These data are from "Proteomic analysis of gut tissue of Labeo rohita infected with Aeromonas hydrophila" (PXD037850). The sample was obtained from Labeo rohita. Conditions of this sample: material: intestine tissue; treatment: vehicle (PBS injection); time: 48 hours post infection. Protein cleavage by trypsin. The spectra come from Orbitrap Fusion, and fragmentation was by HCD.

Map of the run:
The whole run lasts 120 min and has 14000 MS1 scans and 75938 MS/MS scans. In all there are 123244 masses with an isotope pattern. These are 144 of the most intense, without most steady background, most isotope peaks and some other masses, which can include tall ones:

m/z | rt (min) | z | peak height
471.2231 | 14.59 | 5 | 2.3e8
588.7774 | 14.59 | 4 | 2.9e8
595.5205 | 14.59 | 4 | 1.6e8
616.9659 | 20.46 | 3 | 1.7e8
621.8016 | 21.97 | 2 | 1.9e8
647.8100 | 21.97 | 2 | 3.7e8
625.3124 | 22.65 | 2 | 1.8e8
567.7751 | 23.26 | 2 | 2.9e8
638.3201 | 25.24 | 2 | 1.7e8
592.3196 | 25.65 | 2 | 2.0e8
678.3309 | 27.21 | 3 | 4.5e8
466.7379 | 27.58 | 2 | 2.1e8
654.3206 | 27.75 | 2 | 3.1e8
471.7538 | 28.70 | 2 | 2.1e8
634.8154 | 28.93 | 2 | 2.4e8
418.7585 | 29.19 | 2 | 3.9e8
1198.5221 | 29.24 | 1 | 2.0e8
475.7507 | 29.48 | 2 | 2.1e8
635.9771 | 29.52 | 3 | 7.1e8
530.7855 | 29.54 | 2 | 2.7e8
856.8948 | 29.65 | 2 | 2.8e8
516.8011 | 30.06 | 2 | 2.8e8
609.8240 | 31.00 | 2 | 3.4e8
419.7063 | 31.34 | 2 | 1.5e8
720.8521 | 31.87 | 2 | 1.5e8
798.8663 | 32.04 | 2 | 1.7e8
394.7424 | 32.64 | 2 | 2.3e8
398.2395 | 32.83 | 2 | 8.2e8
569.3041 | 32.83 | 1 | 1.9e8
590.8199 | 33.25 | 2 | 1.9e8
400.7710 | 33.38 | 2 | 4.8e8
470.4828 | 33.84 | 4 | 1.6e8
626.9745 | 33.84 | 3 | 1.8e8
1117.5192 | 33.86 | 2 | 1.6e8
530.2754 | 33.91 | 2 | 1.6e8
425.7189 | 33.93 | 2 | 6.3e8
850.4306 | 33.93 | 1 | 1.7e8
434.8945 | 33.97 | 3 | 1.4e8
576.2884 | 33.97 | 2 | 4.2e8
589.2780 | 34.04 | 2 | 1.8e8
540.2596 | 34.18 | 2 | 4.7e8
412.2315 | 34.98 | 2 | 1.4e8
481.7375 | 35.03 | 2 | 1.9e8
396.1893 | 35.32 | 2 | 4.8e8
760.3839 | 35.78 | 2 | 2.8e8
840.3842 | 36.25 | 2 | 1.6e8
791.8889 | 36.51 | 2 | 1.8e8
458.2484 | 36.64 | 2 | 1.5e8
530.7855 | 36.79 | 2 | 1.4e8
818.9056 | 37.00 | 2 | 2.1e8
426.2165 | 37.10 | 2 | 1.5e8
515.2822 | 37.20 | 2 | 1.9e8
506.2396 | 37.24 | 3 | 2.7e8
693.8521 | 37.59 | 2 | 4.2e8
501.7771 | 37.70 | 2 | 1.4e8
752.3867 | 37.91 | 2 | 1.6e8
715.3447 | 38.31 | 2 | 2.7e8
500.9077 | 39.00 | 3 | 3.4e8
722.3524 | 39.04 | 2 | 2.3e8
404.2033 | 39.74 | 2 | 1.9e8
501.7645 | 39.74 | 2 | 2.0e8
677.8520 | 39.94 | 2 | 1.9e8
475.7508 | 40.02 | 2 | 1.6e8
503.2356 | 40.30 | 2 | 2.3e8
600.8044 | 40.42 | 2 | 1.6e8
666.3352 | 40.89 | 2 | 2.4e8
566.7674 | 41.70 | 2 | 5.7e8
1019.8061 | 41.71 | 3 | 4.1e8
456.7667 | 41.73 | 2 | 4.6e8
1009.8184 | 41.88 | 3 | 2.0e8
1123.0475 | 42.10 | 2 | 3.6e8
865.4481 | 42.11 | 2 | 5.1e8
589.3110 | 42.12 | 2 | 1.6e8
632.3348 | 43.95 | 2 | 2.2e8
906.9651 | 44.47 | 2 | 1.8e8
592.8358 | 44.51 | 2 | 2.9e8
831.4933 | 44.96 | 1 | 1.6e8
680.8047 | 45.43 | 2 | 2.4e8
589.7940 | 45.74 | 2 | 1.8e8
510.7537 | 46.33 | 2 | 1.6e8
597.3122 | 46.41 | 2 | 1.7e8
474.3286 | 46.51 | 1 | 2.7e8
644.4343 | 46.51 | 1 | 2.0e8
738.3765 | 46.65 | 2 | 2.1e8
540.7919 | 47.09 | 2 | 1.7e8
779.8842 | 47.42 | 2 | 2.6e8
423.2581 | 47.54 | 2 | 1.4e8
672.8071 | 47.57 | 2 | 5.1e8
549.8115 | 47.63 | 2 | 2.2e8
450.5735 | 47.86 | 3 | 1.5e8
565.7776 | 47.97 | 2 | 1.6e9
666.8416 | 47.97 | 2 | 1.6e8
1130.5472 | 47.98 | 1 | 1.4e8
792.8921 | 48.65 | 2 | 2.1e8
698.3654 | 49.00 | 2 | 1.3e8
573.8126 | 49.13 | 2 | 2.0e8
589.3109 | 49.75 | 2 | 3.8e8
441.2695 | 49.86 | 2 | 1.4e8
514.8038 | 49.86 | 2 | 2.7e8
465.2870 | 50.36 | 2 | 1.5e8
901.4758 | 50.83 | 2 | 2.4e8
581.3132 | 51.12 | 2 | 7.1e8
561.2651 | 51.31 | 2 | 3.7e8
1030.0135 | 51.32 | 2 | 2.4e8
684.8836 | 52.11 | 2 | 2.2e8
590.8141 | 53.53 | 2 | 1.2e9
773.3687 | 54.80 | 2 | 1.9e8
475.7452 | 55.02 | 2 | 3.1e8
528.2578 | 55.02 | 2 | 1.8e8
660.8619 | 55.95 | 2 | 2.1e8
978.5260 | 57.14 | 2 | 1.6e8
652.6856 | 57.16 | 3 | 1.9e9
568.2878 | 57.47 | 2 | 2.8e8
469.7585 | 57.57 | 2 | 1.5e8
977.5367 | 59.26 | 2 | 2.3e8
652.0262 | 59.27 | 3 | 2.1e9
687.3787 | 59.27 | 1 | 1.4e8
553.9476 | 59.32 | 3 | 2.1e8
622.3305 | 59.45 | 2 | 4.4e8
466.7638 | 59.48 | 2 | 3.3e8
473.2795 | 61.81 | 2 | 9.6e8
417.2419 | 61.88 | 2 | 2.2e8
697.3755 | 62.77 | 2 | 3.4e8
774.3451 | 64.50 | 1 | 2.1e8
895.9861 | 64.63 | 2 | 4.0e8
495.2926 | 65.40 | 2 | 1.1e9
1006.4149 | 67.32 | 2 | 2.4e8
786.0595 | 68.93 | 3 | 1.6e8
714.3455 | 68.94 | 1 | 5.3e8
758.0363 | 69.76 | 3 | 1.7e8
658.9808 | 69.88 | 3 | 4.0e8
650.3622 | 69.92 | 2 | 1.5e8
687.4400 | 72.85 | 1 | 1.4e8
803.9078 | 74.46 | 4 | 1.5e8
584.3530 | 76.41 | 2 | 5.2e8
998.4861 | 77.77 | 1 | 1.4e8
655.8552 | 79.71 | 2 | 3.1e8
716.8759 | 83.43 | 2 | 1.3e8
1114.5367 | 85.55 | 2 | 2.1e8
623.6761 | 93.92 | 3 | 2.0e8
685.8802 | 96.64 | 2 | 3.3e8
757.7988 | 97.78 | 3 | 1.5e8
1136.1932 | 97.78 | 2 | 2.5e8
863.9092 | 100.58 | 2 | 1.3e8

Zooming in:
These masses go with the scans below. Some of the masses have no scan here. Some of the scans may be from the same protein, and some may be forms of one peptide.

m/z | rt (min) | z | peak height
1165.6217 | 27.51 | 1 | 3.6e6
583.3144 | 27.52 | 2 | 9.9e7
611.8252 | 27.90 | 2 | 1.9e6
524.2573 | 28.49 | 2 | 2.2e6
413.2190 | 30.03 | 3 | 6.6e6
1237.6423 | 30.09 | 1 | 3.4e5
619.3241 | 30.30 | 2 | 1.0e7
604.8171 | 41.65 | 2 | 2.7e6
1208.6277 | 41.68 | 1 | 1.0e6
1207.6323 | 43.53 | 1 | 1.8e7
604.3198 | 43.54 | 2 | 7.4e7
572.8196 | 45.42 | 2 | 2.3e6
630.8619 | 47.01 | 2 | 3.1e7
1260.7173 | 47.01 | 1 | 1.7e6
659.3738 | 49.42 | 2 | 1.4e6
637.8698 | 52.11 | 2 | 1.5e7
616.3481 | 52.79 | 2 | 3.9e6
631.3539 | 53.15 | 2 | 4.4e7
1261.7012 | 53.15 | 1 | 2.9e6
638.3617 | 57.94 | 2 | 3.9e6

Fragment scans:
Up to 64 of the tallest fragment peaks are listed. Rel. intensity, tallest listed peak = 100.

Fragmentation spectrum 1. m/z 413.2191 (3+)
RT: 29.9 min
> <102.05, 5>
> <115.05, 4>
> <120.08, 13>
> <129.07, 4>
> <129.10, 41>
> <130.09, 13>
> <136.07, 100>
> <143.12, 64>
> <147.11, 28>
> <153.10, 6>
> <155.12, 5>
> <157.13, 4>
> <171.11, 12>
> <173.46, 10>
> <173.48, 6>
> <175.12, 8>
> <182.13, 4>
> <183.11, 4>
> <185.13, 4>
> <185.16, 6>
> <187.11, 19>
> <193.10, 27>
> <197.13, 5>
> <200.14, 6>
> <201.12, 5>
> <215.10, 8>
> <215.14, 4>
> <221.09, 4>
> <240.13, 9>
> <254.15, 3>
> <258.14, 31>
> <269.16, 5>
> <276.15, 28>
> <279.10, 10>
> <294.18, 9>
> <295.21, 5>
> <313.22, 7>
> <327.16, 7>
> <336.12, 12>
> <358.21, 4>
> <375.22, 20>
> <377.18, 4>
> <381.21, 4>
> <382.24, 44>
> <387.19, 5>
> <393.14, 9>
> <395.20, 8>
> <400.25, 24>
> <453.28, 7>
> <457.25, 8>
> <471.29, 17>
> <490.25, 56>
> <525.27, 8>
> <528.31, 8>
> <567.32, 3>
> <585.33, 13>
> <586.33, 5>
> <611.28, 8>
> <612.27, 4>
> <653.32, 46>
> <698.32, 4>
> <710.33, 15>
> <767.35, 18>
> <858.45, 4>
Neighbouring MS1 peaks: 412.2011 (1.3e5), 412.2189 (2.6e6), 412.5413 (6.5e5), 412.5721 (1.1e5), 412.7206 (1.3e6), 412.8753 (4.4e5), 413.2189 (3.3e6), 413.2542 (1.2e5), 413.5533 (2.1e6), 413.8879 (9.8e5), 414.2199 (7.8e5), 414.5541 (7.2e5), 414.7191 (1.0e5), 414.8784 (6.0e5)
Labelled peaks:
- y1, 147.11
- y2, 276.15
- y3, 375.22
- y4, 490.25
- y5 2+, 327.16
- y6, 710.33
- y7, 767.35
- b2, 200.14
- b3, 313.22
- b4, 400.25
- b5, 471.29
- b6, 528.31
- b7, 585.33
- y1-H2O, 129.10
- y1-NH3, 130.09
- y2-H2O, 258.14
- b2-H2O, 182.13
- b2-NH3, 183.11
- b3-H2O, 295.21
- b4-H2O, 382.24
- b5-H2O, 453.28
- b7-H2O, 567.32
- GG internal, 115.05
- AG internal, 129.07
- AL-CO internal, 157.13
- AL internal, 185.13
- DV-CO internal, 187.11
- GY-CO internal, 193.10
- LS internal, 201.12
- DV internal, 215.10
- GY internal, 221.09
- YD internal, 279.10
- GYD internal, 336.12
- GGYD internal, 393.14
- immonium E, 102.05
- immonium Y, 136.07
Call: KALSAGGYDVEK, 0.99
Source protein: Histone H2B (H4Q32_018121, A0ABQ8LBJ6)

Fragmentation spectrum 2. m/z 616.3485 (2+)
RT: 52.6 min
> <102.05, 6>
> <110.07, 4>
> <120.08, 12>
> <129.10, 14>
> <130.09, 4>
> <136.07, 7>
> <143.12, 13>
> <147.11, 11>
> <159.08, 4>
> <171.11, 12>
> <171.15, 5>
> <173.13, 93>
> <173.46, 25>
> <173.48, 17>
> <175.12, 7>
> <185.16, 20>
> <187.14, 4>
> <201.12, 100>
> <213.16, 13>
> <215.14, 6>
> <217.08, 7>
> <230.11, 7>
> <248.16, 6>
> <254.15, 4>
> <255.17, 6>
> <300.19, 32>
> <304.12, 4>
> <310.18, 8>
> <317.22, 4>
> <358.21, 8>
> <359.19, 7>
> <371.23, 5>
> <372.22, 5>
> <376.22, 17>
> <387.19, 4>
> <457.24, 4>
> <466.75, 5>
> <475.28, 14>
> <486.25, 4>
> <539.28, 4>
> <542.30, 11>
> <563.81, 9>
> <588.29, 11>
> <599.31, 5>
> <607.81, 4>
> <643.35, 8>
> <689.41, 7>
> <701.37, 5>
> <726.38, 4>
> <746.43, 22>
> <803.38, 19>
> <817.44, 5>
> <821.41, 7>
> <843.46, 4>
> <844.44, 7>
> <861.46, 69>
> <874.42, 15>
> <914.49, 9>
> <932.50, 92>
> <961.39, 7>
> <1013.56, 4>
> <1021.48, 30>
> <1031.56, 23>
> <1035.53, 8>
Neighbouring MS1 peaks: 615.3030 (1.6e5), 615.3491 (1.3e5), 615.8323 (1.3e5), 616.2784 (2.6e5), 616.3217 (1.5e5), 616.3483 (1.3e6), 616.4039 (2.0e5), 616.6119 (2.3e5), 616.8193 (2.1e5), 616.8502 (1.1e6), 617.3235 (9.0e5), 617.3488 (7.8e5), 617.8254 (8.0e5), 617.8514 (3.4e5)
Labelled peaks:
- y1, 147.11
- y2, 248.16
- y3, 376.22
- y4, 475.28
- y6, 689.41
- y7, 746.43
- y8, 861.46
- y9, 932.50
- y9 2+, 466.75
- y10, 1031.56
- b2, 201.12
- b3, 300.19
- b4, 371.23
- b5, 486.25
- y1-H2O, 129.10
- y1-NH3, 130.09
- y3-H2O, 358.21
- y3-NH3, 359.19
- y8-H2O, 843.46
- y8-NH3, 844.44
- y9-H2O, 914.49
- y10-H2O, 1013.56
- a2, 173.13
- VA-CO internal, 143.12
- GT internal, 159.08
- VA internal, 171.11
- LV-CO internal, 185.16
- TL-CO internal, 187.14
- LV internal, 213.16
- TL internal, 215.14
- QT internal, 230.11
- N[+0.9840]GTL internal, 387.19
Call: SLVAN[+0.9840]GTLVQTK, 0.99
Source protein: a variant or close relative of Histone H2B (H4Q32_018121, A0ABQ8LBJ6)

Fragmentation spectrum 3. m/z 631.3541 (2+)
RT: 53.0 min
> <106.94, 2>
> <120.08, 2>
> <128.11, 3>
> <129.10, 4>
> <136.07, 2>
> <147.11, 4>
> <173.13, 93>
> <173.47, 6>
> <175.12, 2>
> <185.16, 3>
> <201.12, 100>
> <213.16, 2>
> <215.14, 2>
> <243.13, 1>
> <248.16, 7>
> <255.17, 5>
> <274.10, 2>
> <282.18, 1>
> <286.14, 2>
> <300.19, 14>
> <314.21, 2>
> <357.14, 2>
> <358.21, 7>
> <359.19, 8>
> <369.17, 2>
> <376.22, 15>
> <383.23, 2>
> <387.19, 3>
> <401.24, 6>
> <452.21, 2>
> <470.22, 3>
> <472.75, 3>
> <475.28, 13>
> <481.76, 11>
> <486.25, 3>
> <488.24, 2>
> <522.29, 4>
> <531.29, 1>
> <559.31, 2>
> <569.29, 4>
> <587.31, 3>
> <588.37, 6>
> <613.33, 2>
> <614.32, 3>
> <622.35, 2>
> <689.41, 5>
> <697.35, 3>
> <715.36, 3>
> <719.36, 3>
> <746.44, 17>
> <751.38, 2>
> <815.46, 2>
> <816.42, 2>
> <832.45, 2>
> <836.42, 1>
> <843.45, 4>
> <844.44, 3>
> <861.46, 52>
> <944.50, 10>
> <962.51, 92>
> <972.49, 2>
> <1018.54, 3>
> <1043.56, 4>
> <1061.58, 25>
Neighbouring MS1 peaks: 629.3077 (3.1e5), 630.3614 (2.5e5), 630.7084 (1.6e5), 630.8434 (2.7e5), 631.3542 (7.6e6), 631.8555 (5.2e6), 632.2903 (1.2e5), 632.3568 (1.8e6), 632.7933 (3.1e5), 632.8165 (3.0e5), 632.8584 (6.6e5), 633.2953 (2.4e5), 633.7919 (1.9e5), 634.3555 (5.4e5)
Labelled peaks:
- y1, 147.11
- y2, 248.16
- y3, 376.22
- y4, 475.28
- y5, 588.37
- y6, 689.41
- y7, 746.44
- y8, 861.46
- y9, 962.51
- y9 2+, 481.76
- y10, 1061.58
- y10 2+, 531.29
- b2, 201.12
- b3, 300.19
- b4, 401.24
- y1-H2O, 129.10
- y3-H2O, 358.21
- y3-NH3, 359.19
- y8-H2O, 843.45
- y8-NH3, 844.44
- y9-H2O, 944.50
- y9-H2O 2+, 472.75
- y10-H2O, 1043.56
- y10-H2O 2+, 522.29
- b3-H2O, 282.18
- b4-H2O, 383.23
- a2, 173.13
- p-H2O 2+, 622.35
- LV-CO internal, 185.16
- LV internal, 213.16
- TL internal, 215.14
- TN[+0.9840]G internal, 274.10
- LVT internal, 314.21
- N[+0.9840]GTL internal, 387.19
Call: SLVTN[+0.9840]GTLVQTK, 0.99
Source protein: Histone H2B (H4Q32_018121, A0ABQ8LBJ6)

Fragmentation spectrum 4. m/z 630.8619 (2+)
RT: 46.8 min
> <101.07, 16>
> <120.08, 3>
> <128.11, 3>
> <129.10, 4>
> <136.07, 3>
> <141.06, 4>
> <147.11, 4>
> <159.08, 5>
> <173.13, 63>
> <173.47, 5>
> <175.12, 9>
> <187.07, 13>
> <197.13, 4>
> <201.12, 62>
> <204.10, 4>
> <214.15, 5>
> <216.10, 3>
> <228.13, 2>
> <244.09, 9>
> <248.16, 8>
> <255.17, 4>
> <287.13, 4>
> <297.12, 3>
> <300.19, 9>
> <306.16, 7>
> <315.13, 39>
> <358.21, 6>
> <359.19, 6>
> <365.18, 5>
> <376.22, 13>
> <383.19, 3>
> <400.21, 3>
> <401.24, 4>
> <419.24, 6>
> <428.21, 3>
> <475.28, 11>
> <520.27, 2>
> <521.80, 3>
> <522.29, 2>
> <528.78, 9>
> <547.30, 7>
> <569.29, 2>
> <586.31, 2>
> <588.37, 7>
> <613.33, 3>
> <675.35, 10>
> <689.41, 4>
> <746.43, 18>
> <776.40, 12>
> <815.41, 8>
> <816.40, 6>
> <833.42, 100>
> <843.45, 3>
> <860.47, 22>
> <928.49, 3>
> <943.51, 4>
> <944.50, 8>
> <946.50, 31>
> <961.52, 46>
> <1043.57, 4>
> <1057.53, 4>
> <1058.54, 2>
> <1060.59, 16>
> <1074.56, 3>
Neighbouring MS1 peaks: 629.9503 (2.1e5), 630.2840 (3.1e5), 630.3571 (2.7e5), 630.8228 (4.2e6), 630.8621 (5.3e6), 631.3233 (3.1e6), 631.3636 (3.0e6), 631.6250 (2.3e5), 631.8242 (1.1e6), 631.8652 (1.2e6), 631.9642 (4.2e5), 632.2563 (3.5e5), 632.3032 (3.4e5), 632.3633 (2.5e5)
Relative to scan 3, the neutral mass is about 0.98 Da lighter. Shared peaks include that scan's b4, y1, y2, y3, y4, y5, y6 and y7. Shifted by that mass: that scan's y8 to 860.47, y9 to 961.52, y10 to 1060.59.
Labelled peaks:
- y1, 147.11
- y2, 248.16
- y3, 376.22
- y4, 475.28
- y5, 588.37
- y6, 689.41
- y7, 746.43
- y8, 860.47
- y9, 961.52
- y10, 1060.59
- b2, 201.12
- b3, 300.19
- b4, 401.24
- y1-H2O, 129.10
- y3-H2O, 358.21
- y3-NH3, 359.19
- y8-NH3, 843.45
- y9-H2O, 943.51
- y9-NH3, 944.50
- y10-NH3, 1043.57
- y10-H2O 2+, 521.80
- y10-NH3 2+, 522.29
- a2, 173.13
- GT-H2O internal, 141.06
- GT internal, 159.08
- TN internal, 216.10
- VQ internal, 228.13
- immonium Q, 101.07
Call: SLVTNGTLVQTK, 0.99
Source protein: Histone H2B (H4Q32_018121, A0ABQ8LBJ6)
Looks chimeric with: ADQIGTQQLMR [z=2] - y1 175.12, b2 187.07, y2 306.16, b3 315.13, y3 419.24, b4 428.21, y4 547.30, y5 675.35, y6 776.40, y7 833.42, y8 946.50, y9 1074.56

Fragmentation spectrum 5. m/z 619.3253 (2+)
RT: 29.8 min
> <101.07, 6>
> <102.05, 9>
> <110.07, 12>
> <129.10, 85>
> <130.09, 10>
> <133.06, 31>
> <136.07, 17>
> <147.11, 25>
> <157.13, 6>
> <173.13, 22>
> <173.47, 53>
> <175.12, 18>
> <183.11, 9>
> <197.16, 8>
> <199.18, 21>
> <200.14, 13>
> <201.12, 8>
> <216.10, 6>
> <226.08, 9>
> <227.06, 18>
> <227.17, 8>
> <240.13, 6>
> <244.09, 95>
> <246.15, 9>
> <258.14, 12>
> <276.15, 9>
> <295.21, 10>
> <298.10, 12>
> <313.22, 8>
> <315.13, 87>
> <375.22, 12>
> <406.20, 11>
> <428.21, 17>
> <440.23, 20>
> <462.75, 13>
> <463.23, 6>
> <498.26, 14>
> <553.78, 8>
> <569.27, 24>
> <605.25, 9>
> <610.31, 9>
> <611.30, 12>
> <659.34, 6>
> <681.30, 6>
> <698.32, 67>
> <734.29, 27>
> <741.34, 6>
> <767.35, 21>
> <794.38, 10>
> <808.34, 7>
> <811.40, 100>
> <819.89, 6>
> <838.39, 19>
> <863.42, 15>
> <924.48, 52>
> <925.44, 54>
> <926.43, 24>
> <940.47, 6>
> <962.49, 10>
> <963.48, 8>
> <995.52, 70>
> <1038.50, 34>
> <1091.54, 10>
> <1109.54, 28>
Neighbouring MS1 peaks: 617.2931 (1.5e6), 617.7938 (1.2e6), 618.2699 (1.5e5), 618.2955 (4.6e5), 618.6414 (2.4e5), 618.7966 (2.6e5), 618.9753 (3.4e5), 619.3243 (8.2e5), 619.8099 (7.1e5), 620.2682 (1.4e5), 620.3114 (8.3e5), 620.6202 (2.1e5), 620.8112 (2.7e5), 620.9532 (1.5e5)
Same neutral mass as scan 1, at another charge and at about the same time. Recurring here: scan 1's b2, b3, y1, y2, y3 and y7.
Labelled peaks:
- y1, 147.11
- y2, 276.15
- y3, 375.22
- y7, 767.35
- y8, 838.39
- y10, 1038.50
- y11, 1109.54
- b2, 200.14
- b3, 313.22
- b9, 863.42
- b10, 962.49
- b11, 1091.54
- y1-H2O, 129.10
- y1-NH3, 130.09
- y2-H2O, 258.14
- b2-NH3, 183.11
- b3-H2O, 295.21
- p-H2O 2+, 610.31
- SAG internal, 216.10
- immonium E, 102.05
- immonium Y, 136.07
Call: KALSAGGYDVEK, 0.99
Source protein: Histone H2B (H4Q32_018121, A0ABQ8LBJ6)

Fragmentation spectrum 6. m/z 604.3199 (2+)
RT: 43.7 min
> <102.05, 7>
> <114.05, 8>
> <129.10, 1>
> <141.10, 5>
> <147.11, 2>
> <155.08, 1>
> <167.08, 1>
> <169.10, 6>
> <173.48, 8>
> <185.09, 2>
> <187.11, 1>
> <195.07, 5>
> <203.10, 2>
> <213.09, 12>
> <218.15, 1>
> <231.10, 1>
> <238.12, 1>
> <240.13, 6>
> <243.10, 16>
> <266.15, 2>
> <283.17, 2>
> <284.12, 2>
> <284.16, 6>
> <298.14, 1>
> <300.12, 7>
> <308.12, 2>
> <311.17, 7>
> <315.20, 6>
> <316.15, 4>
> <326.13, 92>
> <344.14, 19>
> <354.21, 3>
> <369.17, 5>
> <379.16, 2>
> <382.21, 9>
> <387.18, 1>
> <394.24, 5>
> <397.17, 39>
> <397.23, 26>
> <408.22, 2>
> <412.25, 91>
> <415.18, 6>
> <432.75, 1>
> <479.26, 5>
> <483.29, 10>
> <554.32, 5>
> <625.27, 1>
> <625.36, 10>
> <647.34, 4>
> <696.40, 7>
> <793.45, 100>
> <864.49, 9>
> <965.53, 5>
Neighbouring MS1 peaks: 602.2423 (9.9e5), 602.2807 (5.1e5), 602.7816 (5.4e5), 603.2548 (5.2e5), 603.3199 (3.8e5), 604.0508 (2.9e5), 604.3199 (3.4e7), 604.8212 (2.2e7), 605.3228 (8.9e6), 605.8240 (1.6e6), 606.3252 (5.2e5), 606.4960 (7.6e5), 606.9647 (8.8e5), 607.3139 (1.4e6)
Labelled peaks:
- y1, 147.11
- y2, 218.15
- y3, 315.20
- y4, 412.25
- y5, 483.29
- y6, 554.32
- y7, 625.36
- y8, 696.40
- y9, 793.45
- y9 2+, 397.23
- y10, 864.49
- y10 2+, 432.75
- y11, 965.53
- b1, 114.05
- b2, 243.10
- b3, 344.14
- b4, 415.18
- y1-H2O, 129.10
- y4-H2O, 394.24
- b3-H2O, 326.13
- b4-H2O, 397.17
- a3, 316.15
- a4, 387.18
- AP-CO internal, 141.10
- AP internal, 169.10
- ET-CO internal, 203.10
- ET-H2O internal, 213.09
- ET internal, 231.10
- APA internal, 240.13
- APP internal, 266.15
- APAA internal, 311.17
- PAAAA internal, 382.21
- PAAAAP internal, 479.26
- immonium E, 102.05
Call: [+42.0106]-AETAPAAAAPPAK, 0.99
Source protein: Histone H2B (H4Q32_018121, A0ABQ8LBJ6)

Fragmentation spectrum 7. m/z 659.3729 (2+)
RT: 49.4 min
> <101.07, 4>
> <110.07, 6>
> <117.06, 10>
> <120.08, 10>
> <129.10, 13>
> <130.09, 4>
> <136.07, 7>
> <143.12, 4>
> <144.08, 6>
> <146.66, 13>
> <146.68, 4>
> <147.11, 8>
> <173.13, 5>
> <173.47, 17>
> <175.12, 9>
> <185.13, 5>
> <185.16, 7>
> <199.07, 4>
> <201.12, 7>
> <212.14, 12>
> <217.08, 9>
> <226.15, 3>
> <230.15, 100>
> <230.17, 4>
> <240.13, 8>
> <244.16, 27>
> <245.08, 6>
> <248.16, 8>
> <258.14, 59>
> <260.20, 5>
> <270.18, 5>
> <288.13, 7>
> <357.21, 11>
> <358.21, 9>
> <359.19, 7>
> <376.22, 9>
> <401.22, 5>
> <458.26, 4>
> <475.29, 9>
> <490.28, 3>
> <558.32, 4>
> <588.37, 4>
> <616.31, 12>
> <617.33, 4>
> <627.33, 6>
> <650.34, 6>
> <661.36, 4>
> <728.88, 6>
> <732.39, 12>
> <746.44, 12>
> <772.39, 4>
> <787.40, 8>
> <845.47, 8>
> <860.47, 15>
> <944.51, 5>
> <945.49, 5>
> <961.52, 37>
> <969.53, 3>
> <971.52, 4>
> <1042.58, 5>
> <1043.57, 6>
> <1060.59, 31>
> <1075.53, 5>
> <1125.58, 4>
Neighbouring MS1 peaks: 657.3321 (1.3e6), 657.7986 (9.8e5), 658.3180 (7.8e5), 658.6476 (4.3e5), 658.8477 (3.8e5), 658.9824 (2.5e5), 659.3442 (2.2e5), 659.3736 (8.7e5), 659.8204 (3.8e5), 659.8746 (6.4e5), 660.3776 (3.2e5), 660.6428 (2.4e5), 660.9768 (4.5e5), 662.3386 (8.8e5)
Relative to scan 4, the neutral mass is about 57.02 Da heavier. Shared peaks include that scan's y2, y3, y4, y5, y7, y8, y9 and y10. Shifted by that mass: that scan's b2 to 258.14, b3 to 357.21, b4 to 458.26.
Labelled peaks:
- y1, 147.11
- y2, 248.16
- y3, 376.22
- y4, 475.29
- y5, 588.37
- y7, 746.44
- y8, 860.47
- y9, 961.52
- y10, 1060.59
- b2, 258.14
- b3, 357.21
- b4, 458.26
- y1-H2O, 129.10
- y1-NH3, 130.09
- y3-H2O, 358.21
- y3-NH3, 359.19
- y10-H2O, 1042.58
- y10-NH3, 1043.57
- b2-H2O, 240.13
- a1, 117.06
- a2, 230.15
- VT-CO internal, 173.13
- VT internal, 201.12
- immonium Q, 101.07
Call: [+57.0215]-SLVTNGTLVQTK, 0.65
Source protein: Histone H2B (H4Q32_018121, A0ABQ8LBJ6), if the peptide is right

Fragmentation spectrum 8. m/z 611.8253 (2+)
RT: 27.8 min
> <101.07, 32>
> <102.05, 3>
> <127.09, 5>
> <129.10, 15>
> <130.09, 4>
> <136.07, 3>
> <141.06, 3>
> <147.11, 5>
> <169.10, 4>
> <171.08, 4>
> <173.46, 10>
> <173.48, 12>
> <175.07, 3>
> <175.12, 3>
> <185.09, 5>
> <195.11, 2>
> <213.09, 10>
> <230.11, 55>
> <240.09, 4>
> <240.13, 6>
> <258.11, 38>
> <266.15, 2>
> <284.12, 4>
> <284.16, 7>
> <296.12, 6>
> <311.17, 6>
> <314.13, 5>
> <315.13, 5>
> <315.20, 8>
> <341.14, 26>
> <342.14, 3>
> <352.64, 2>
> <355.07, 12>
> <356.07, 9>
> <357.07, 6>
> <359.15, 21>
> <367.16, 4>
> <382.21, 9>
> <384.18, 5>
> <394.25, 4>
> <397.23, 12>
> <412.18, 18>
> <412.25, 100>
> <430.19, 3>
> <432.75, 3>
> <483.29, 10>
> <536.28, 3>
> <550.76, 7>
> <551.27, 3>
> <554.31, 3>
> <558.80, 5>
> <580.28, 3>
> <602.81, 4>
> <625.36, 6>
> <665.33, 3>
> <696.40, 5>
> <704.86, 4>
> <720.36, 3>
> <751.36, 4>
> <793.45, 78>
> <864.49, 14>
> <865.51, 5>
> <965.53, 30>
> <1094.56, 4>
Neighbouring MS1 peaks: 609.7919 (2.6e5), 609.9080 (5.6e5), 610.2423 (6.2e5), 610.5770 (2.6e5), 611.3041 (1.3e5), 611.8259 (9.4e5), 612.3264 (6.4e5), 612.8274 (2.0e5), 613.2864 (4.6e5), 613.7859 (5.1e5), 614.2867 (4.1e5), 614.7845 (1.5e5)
Relative to scan 6, the neutral mass is about 15.01 Da heavier. Recurring here: scan 6's y5, y7, y8, y9, y9 2+, y10, y10 2+ and y11. Shifted by that mass: that scan's b2 to 258.11, b3 to 359.15, b4 to 430.19.
Labelled peaks:
- y1, 147.11
- y3, 315.20
- y4, 412.25
- y5, 483.29
- y7, 625.36
- y8, 696.40
- y9, 793.45
- y9 2+, 397.23
- y10, 864.49
- y10 2+, 432.75
- y11, 965.53
- b2, 258.11
- b3, 359.15
- b4, 430.19
- y1-H2O, 129.10
- y1-NH3, 130.09
- y4-H2O, 394.25
- b2-H2O, 240.09
- b3-H2O, 341.14
- b4-H2O, 412.18
- a1, 101.07
- a2, 230.11
- p-H2O 2+, 602.81
- AP internal, 169.10
- PP internal, 195.11
- APA internal, 240.13
- APP internal, 266.15
- APAA internal, 311.17
- PAAAA internal, 382.21
- immonium E, 102.05
Call: [+57.0215]-AETAPAAAAPPAK, 0.60; AE[+57.0215]TAPAAAAPPAK, 0.10
The fragments leave the site open.
Source protein: Histone H2B (H4Q32_018121, A0ABQ8LBJ6), if the peptide is right

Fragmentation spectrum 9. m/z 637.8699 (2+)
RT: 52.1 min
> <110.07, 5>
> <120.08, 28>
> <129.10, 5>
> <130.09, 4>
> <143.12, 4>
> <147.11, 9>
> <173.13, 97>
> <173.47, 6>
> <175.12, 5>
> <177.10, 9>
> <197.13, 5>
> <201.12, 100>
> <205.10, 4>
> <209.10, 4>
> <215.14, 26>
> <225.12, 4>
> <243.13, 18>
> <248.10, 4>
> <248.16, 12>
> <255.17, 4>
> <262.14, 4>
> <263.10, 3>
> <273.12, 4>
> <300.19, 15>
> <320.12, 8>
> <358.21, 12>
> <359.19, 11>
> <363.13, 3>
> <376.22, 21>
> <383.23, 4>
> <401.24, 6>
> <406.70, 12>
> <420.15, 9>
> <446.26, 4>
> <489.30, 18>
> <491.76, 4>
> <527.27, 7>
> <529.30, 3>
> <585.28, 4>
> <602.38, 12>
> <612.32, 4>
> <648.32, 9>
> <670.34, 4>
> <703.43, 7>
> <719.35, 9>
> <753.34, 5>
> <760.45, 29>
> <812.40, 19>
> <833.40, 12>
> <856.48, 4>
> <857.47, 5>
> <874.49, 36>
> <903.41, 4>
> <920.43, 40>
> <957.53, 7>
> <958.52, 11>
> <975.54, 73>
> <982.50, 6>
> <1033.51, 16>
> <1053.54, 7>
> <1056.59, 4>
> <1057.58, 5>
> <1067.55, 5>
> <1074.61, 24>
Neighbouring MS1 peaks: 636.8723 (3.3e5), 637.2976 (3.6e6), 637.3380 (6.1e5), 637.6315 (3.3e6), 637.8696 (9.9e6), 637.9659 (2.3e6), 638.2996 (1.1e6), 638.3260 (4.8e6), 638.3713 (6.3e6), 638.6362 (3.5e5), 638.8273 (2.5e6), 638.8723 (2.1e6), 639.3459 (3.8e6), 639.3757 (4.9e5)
Labelled peaks:
- y1, 147.11
- y2, 248.16
- y3, 376.22
- y4, 489.30
- y5, 602.38
- y6, 703.43
- y7, 760.45
- y8, 874.49
- y9, 975.54
- y10, 1074.61
- b2, 201.12
- b3, 300.19
- b4, 401.24
- y1-H2O, 129.10
- y1-NH3, 130.09
- y3-H2O, 358.21
- y3-NH3, 359.19
- y8-H2O, 856.48
- y8-NH3, 857.47
- y9-H2O, 957.53
- y9-NH3, 958.52
- y10-H2O, 1056.59
- y10-NH3, 1057.58
- y10-NH3 2+, 529.30
- b4-H2O, 383.23
- a2, 173.13
- TL-H2O internal, 197.13
- TL internal, 215.14
- TNG internal, 273.12
Call: SLVTNGTLIQTK, 0.99
Source protein: a variant or close relative of Histone H2B (H4Q32_018121, A0ABQ8LBJ6)

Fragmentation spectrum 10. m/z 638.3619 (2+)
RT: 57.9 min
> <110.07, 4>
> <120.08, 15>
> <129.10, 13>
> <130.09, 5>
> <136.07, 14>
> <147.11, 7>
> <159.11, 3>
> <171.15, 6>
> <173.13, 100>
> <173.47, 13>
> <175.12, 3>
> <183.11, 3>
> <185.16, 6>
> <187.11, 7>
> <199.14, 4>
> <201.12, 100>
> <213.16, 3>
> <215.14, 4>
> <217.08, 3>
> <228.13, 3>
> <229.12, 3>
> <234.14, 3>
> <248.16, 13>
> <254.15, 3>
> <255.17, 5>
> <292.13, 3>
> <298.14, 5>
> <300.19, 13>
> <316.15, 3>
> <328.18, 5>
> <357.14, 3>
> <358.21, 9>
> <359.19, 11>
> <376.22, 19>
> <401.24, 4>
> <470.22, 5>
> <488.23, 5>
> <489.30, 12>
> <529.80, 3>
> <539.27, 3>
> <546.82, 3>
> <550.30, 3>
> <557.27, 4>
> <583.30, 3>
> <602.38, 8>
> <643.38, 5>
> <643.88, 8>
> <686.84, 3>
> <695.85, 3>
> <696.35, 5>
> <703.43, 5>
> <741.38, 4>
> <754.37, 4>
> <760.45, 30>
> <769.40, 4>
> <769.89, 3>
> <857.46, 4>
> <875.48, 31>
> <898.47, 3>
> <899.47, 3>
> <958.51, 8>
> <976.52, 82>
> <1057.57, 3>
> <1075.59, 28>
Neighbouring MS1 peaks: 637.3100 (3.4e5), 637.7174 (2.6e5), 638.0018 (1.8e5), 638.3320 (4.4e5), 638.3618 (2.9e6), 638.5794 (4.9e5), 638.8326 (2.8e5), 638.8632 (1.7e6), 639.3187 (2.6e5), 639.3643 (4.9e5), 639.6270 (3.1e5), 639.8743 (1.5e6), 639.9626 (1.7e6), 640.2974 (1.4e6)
Against scan 9, the neutral mass is about 0.98 Da heavier. The peaks in common include scan 9's b4, y1, y2, y3, y4, y5, y6 and y7. Shifted by that mass: scan 9's y8 to 875.48, y9 to 976.52, y10 to 1075.59.
Labelled peaks:
- y1, 147.11
- y2, 248.16
- y3, 376.22
- y4, 489.30
- y5, 602.38
- y6, 703.43
- y7, 760.45
- y8, 875.48
- y9, 976.52
- y10, 1075.59
- b2, 201.12
- b3, 300.19
- b4, 401.24
- y1-H2O, 129.10
- y1-NH3, 130.09
- y3-H2O, 358.21
- y3-NH3, 359.19
- y8-H2O, 857.46
- y9-H2O, 958.51
- y10-H2O, 1057.57
- b2-H2O, 183.11
- b8-H2O, 769.40
- a2, 173.13
- LV-CO internal, 185.16
- LV internal, 213.16
- TL internal, 215.14
- TN[+0.9840] internal, 217.08
- VTN[+0.9840]-H2O internal, 298.14
- VTN[+0.9840] internal, 316.15
Call: SLVTN[+0.9840]GTLIQTK, 0.99
Source protein: a variant or close relative of Histone H2B (H4Q32_018121, A0ABQ8LBJ6)

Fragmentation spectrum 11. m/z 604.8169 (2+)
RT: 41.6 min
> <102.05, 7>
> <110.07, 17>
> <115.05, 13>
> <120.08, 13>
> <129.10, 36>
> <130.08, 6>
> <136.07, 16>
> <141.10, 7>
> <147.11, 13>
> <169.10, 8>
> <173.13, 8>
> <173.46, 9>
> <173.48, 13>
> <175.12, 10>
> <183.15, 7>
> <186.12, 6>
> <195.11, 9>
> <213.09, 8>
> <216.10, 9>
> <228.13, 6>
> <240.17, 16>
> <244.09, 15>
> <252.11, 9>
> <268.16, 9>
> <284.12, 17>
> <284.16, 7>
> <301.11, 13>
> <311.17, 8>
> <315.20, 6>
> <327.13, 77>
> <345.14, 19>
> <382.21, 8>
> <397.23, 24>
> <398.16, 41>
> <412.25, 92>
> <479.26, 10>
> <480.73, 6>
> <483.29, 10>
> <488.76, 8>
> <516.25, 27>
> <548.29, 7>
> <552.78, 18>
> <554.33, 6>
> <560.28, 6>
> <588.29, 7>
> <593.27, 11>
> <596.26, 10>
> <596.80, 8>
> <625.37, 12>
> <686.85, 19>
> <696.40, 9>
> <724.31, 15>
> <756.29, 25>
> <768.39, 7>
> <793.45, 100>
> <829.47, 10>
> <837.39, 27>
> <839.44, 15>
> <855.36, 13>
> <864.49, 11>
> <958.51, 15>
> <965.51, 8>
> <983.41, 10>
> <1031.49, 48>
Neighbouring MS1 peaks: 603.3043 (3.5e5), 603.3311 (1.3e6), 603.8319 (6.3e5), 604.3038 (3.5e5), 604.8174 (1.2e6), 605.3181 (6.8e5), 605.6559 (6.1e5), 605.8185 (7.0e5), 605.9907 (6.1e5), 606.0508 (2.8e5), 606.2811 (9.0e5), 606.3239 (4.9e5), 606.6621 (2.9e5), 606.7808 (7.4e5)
Relative to scan 6, this peptide measures about 0.99 Da heavier. Shared peaks include that scan's y4, y5, y6, y7, y8, y9, y9 2+ and y10. Shifted by that mass: scan 6's b1 to 115.05, b2 to 244.09, b3 to 345.14.
Labelled peaks:
- y1, 147.11
- y3, 315.20
- y4, 412.25
- y5, 483.29
- y6, 554.33
- y7, 625.37
- y8, 696.40
- y9, 793.45
- y9 2+, 397.23
- y10, 864.49
- b1, 115.05
- b2, 244.09
- b3, 345.14
- y1-H2O, 129.10
- y1-NH3, 130.08
- b3-H2O, 327.13
- b4-H2O, 398.16
- a2, 216.10
- AP-CO internal, 141.10
- AP internal, 169.10
- PP internal, 195.11
- APAA internal, 311.17
- PAAAA internal, 382.21
- PAAAAP internal, 479.26
- immonium E, 102.05
Call: [+43.0058]-AETAPAAAAPPAK, 0.90
Source protein: Histone H2B (H4Q32_018121, A0ABQ8LBJ6)

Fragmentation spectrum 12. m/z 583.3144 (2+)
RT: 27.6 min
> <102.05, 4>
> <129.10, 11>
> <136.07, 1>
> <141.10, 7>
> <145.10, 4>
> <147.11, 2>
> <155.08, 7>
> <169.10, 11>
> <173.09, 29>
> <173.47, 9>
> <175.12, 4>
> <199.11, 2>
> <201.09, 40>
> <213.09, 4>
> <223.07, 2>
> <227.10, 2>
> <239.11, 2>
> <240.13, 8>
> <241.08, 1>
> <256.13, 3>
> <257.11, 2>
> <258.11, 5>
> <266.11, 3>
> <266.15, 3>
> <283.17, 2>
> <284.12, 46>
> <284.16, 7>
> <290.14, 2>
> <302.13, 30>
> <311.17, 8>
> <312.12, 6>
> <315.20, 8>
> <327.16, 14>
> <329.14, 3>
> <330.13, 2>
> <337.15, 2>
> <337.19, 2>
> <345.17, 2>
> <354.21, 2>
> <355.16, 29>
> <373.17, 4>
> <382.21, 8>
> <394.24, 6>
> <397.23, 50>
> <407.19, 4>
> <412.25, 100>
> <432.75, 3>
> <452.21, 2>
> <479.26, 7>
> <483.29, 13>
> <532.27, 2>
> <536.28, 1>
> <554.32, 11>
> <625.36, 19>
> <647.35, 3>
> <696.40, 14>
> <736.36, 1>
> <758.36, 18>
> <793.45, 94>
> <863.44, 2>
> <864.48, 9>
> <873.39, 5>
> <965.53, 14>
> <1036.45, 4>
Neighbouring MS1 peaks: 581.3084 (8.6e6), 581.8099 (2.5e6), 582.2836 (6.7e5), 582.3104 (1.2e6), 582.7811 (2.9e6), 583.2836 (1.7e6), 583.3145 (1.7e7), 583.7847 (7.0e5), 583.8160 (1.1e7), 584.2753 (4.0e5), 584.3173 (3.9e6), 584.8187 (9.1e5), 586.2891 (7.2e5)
Relative to scan 6, this peptide measures about 42.01 Da lighter. The peaks in common include that scan's y6, y7, y8, y9, y9 2+, y10, y10 2+ and y11. Moved by the same mass: scan 6's b2 to 201.09, b3 to 302.13, b4 to 373.17.
Labelled peaks:
- y1, 147.11
- y3, 315.20
- y4, 412.25
- y5, 483.29
- y6, 554.32
- y7, 625.36
- y8, 696.40
- y9, 793.45
- y9 2+, 397.23
- y10, 864.48
- y10 2+, 432.75
- y11, 965.53
- b2, 201.09
- b3, 302.13
- b4, 373.17
- y1-H2O, 129.10
- y4-H2O, 394.24
- b3-H2O, 284.12
- b4-H2O, 355.16
- b5-H2O, 452.21
- b9-H2O, 736.36
- a2, 173.09
- a4, 345.17
- AP-CO internal, 141.10
- AP internal, 169.10
- APA internal, 240.13
- APP internal, 266.15
- APAA internal, 311.17
- AAPP internal, 337.19
- PAAAA internal, 382.21
- PAAAAP internal, 479.26
- immonium E, 102.05
Call: AETAPAAAAPPAK, 0.99
Source protein: Histone H2B (H4Q32_018121, A0ABQ8LBJ6)

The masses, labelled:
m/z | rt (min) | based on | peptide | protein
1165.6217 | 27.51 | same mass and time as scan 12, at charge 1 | AETAPAAAAPPAK | Histone H2B (A0ABQ8LBJ6)
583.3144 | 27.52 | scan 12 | AETAPAAAAPPAK | Histone H2B (A0ABQ8LBJ6)
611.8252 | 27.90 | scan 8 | [+57.0215]-AETAPAAAAPPAK (uncertain) | Histone H2B (A0ABQ8LBJ6), if the peptide is right
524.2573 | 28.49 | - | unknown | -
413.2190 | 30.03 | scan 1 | KALSAGGYDVEK | Histone H2B (A0ABQ8LBJ6)
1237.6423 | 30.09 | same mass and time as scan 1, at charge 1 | KALSAGGYDVEK | Histone H2B (A0ABQ8LBJ6)
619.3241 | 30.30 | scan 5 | KALSAGGYDVEK | Histone H2B (A0ABQ8LBJ6)
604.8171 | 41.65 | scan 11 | [+43.0058]-AETAPAAAAPPAK | Histone H2B (A0ABQ8LBJ6)
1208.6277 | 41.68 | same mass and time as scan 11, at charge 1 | [+43.0058]-AETAPAAAAPPAK | Histone H2B (A0ABQ8LBJ6)
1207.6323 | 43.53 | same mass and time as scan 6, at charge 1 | [+42.0106]-AETAPAAAAPPAK | Histone H2B (A0ABQ8LBJ6)
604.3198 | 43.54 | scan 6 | [+42.0106]-AETAPAAAAPPAK | Histone H2B (A0ABQ8LBJ6)
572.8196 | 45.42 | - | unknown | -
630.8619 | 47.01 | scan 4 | SLVTNGTLVQTK | Histone H2B (A0ABQ8LBJ6)
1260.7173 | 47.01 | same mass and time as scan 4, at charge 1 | SLVTNGTLVQTK | Histone H2B (A0ABQ8LBJ6)
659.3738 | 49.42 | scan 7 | [+57.0215]-SLVTNGTLVQTK (uncertain) | Histone H2B (A0ABQ8LBJ6), if the peptide is right
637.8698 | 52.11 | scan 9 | SLVTNGTLIQTK | a variant or close relative of Histone H2B (A0ABQ8LBJ6)
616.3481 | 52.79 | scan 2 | SLVAN[+0.9840]GTLVQTK | a variant or close relative of Histone H2B (A0ABQ8LBJ6)
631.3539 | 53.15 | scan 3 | SLVTN[+0.9840]GTLVQTK | Histone H2B (A0ABQ8LBJ6)
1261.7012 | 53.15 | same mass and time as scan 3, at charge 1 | SLVTN[+0.9840]GTLVQTK | Histone H2B (A0ABQ8LBJ6)
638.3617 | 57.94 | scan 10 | SLVTN[+0.9840]GTLIQTK | a variant or close relative of Histone H2B (A0ABQ8LBJ6)

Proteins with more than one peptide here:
- Scans 1, 2, 3, 4, 5, 6, 9, 10, 11 and 12: 5 peptides of Histone H2B (H4Q32_018121, A0ABQ8LBJ6) or of its close relatives. Scans 7 and 8 may belong here too.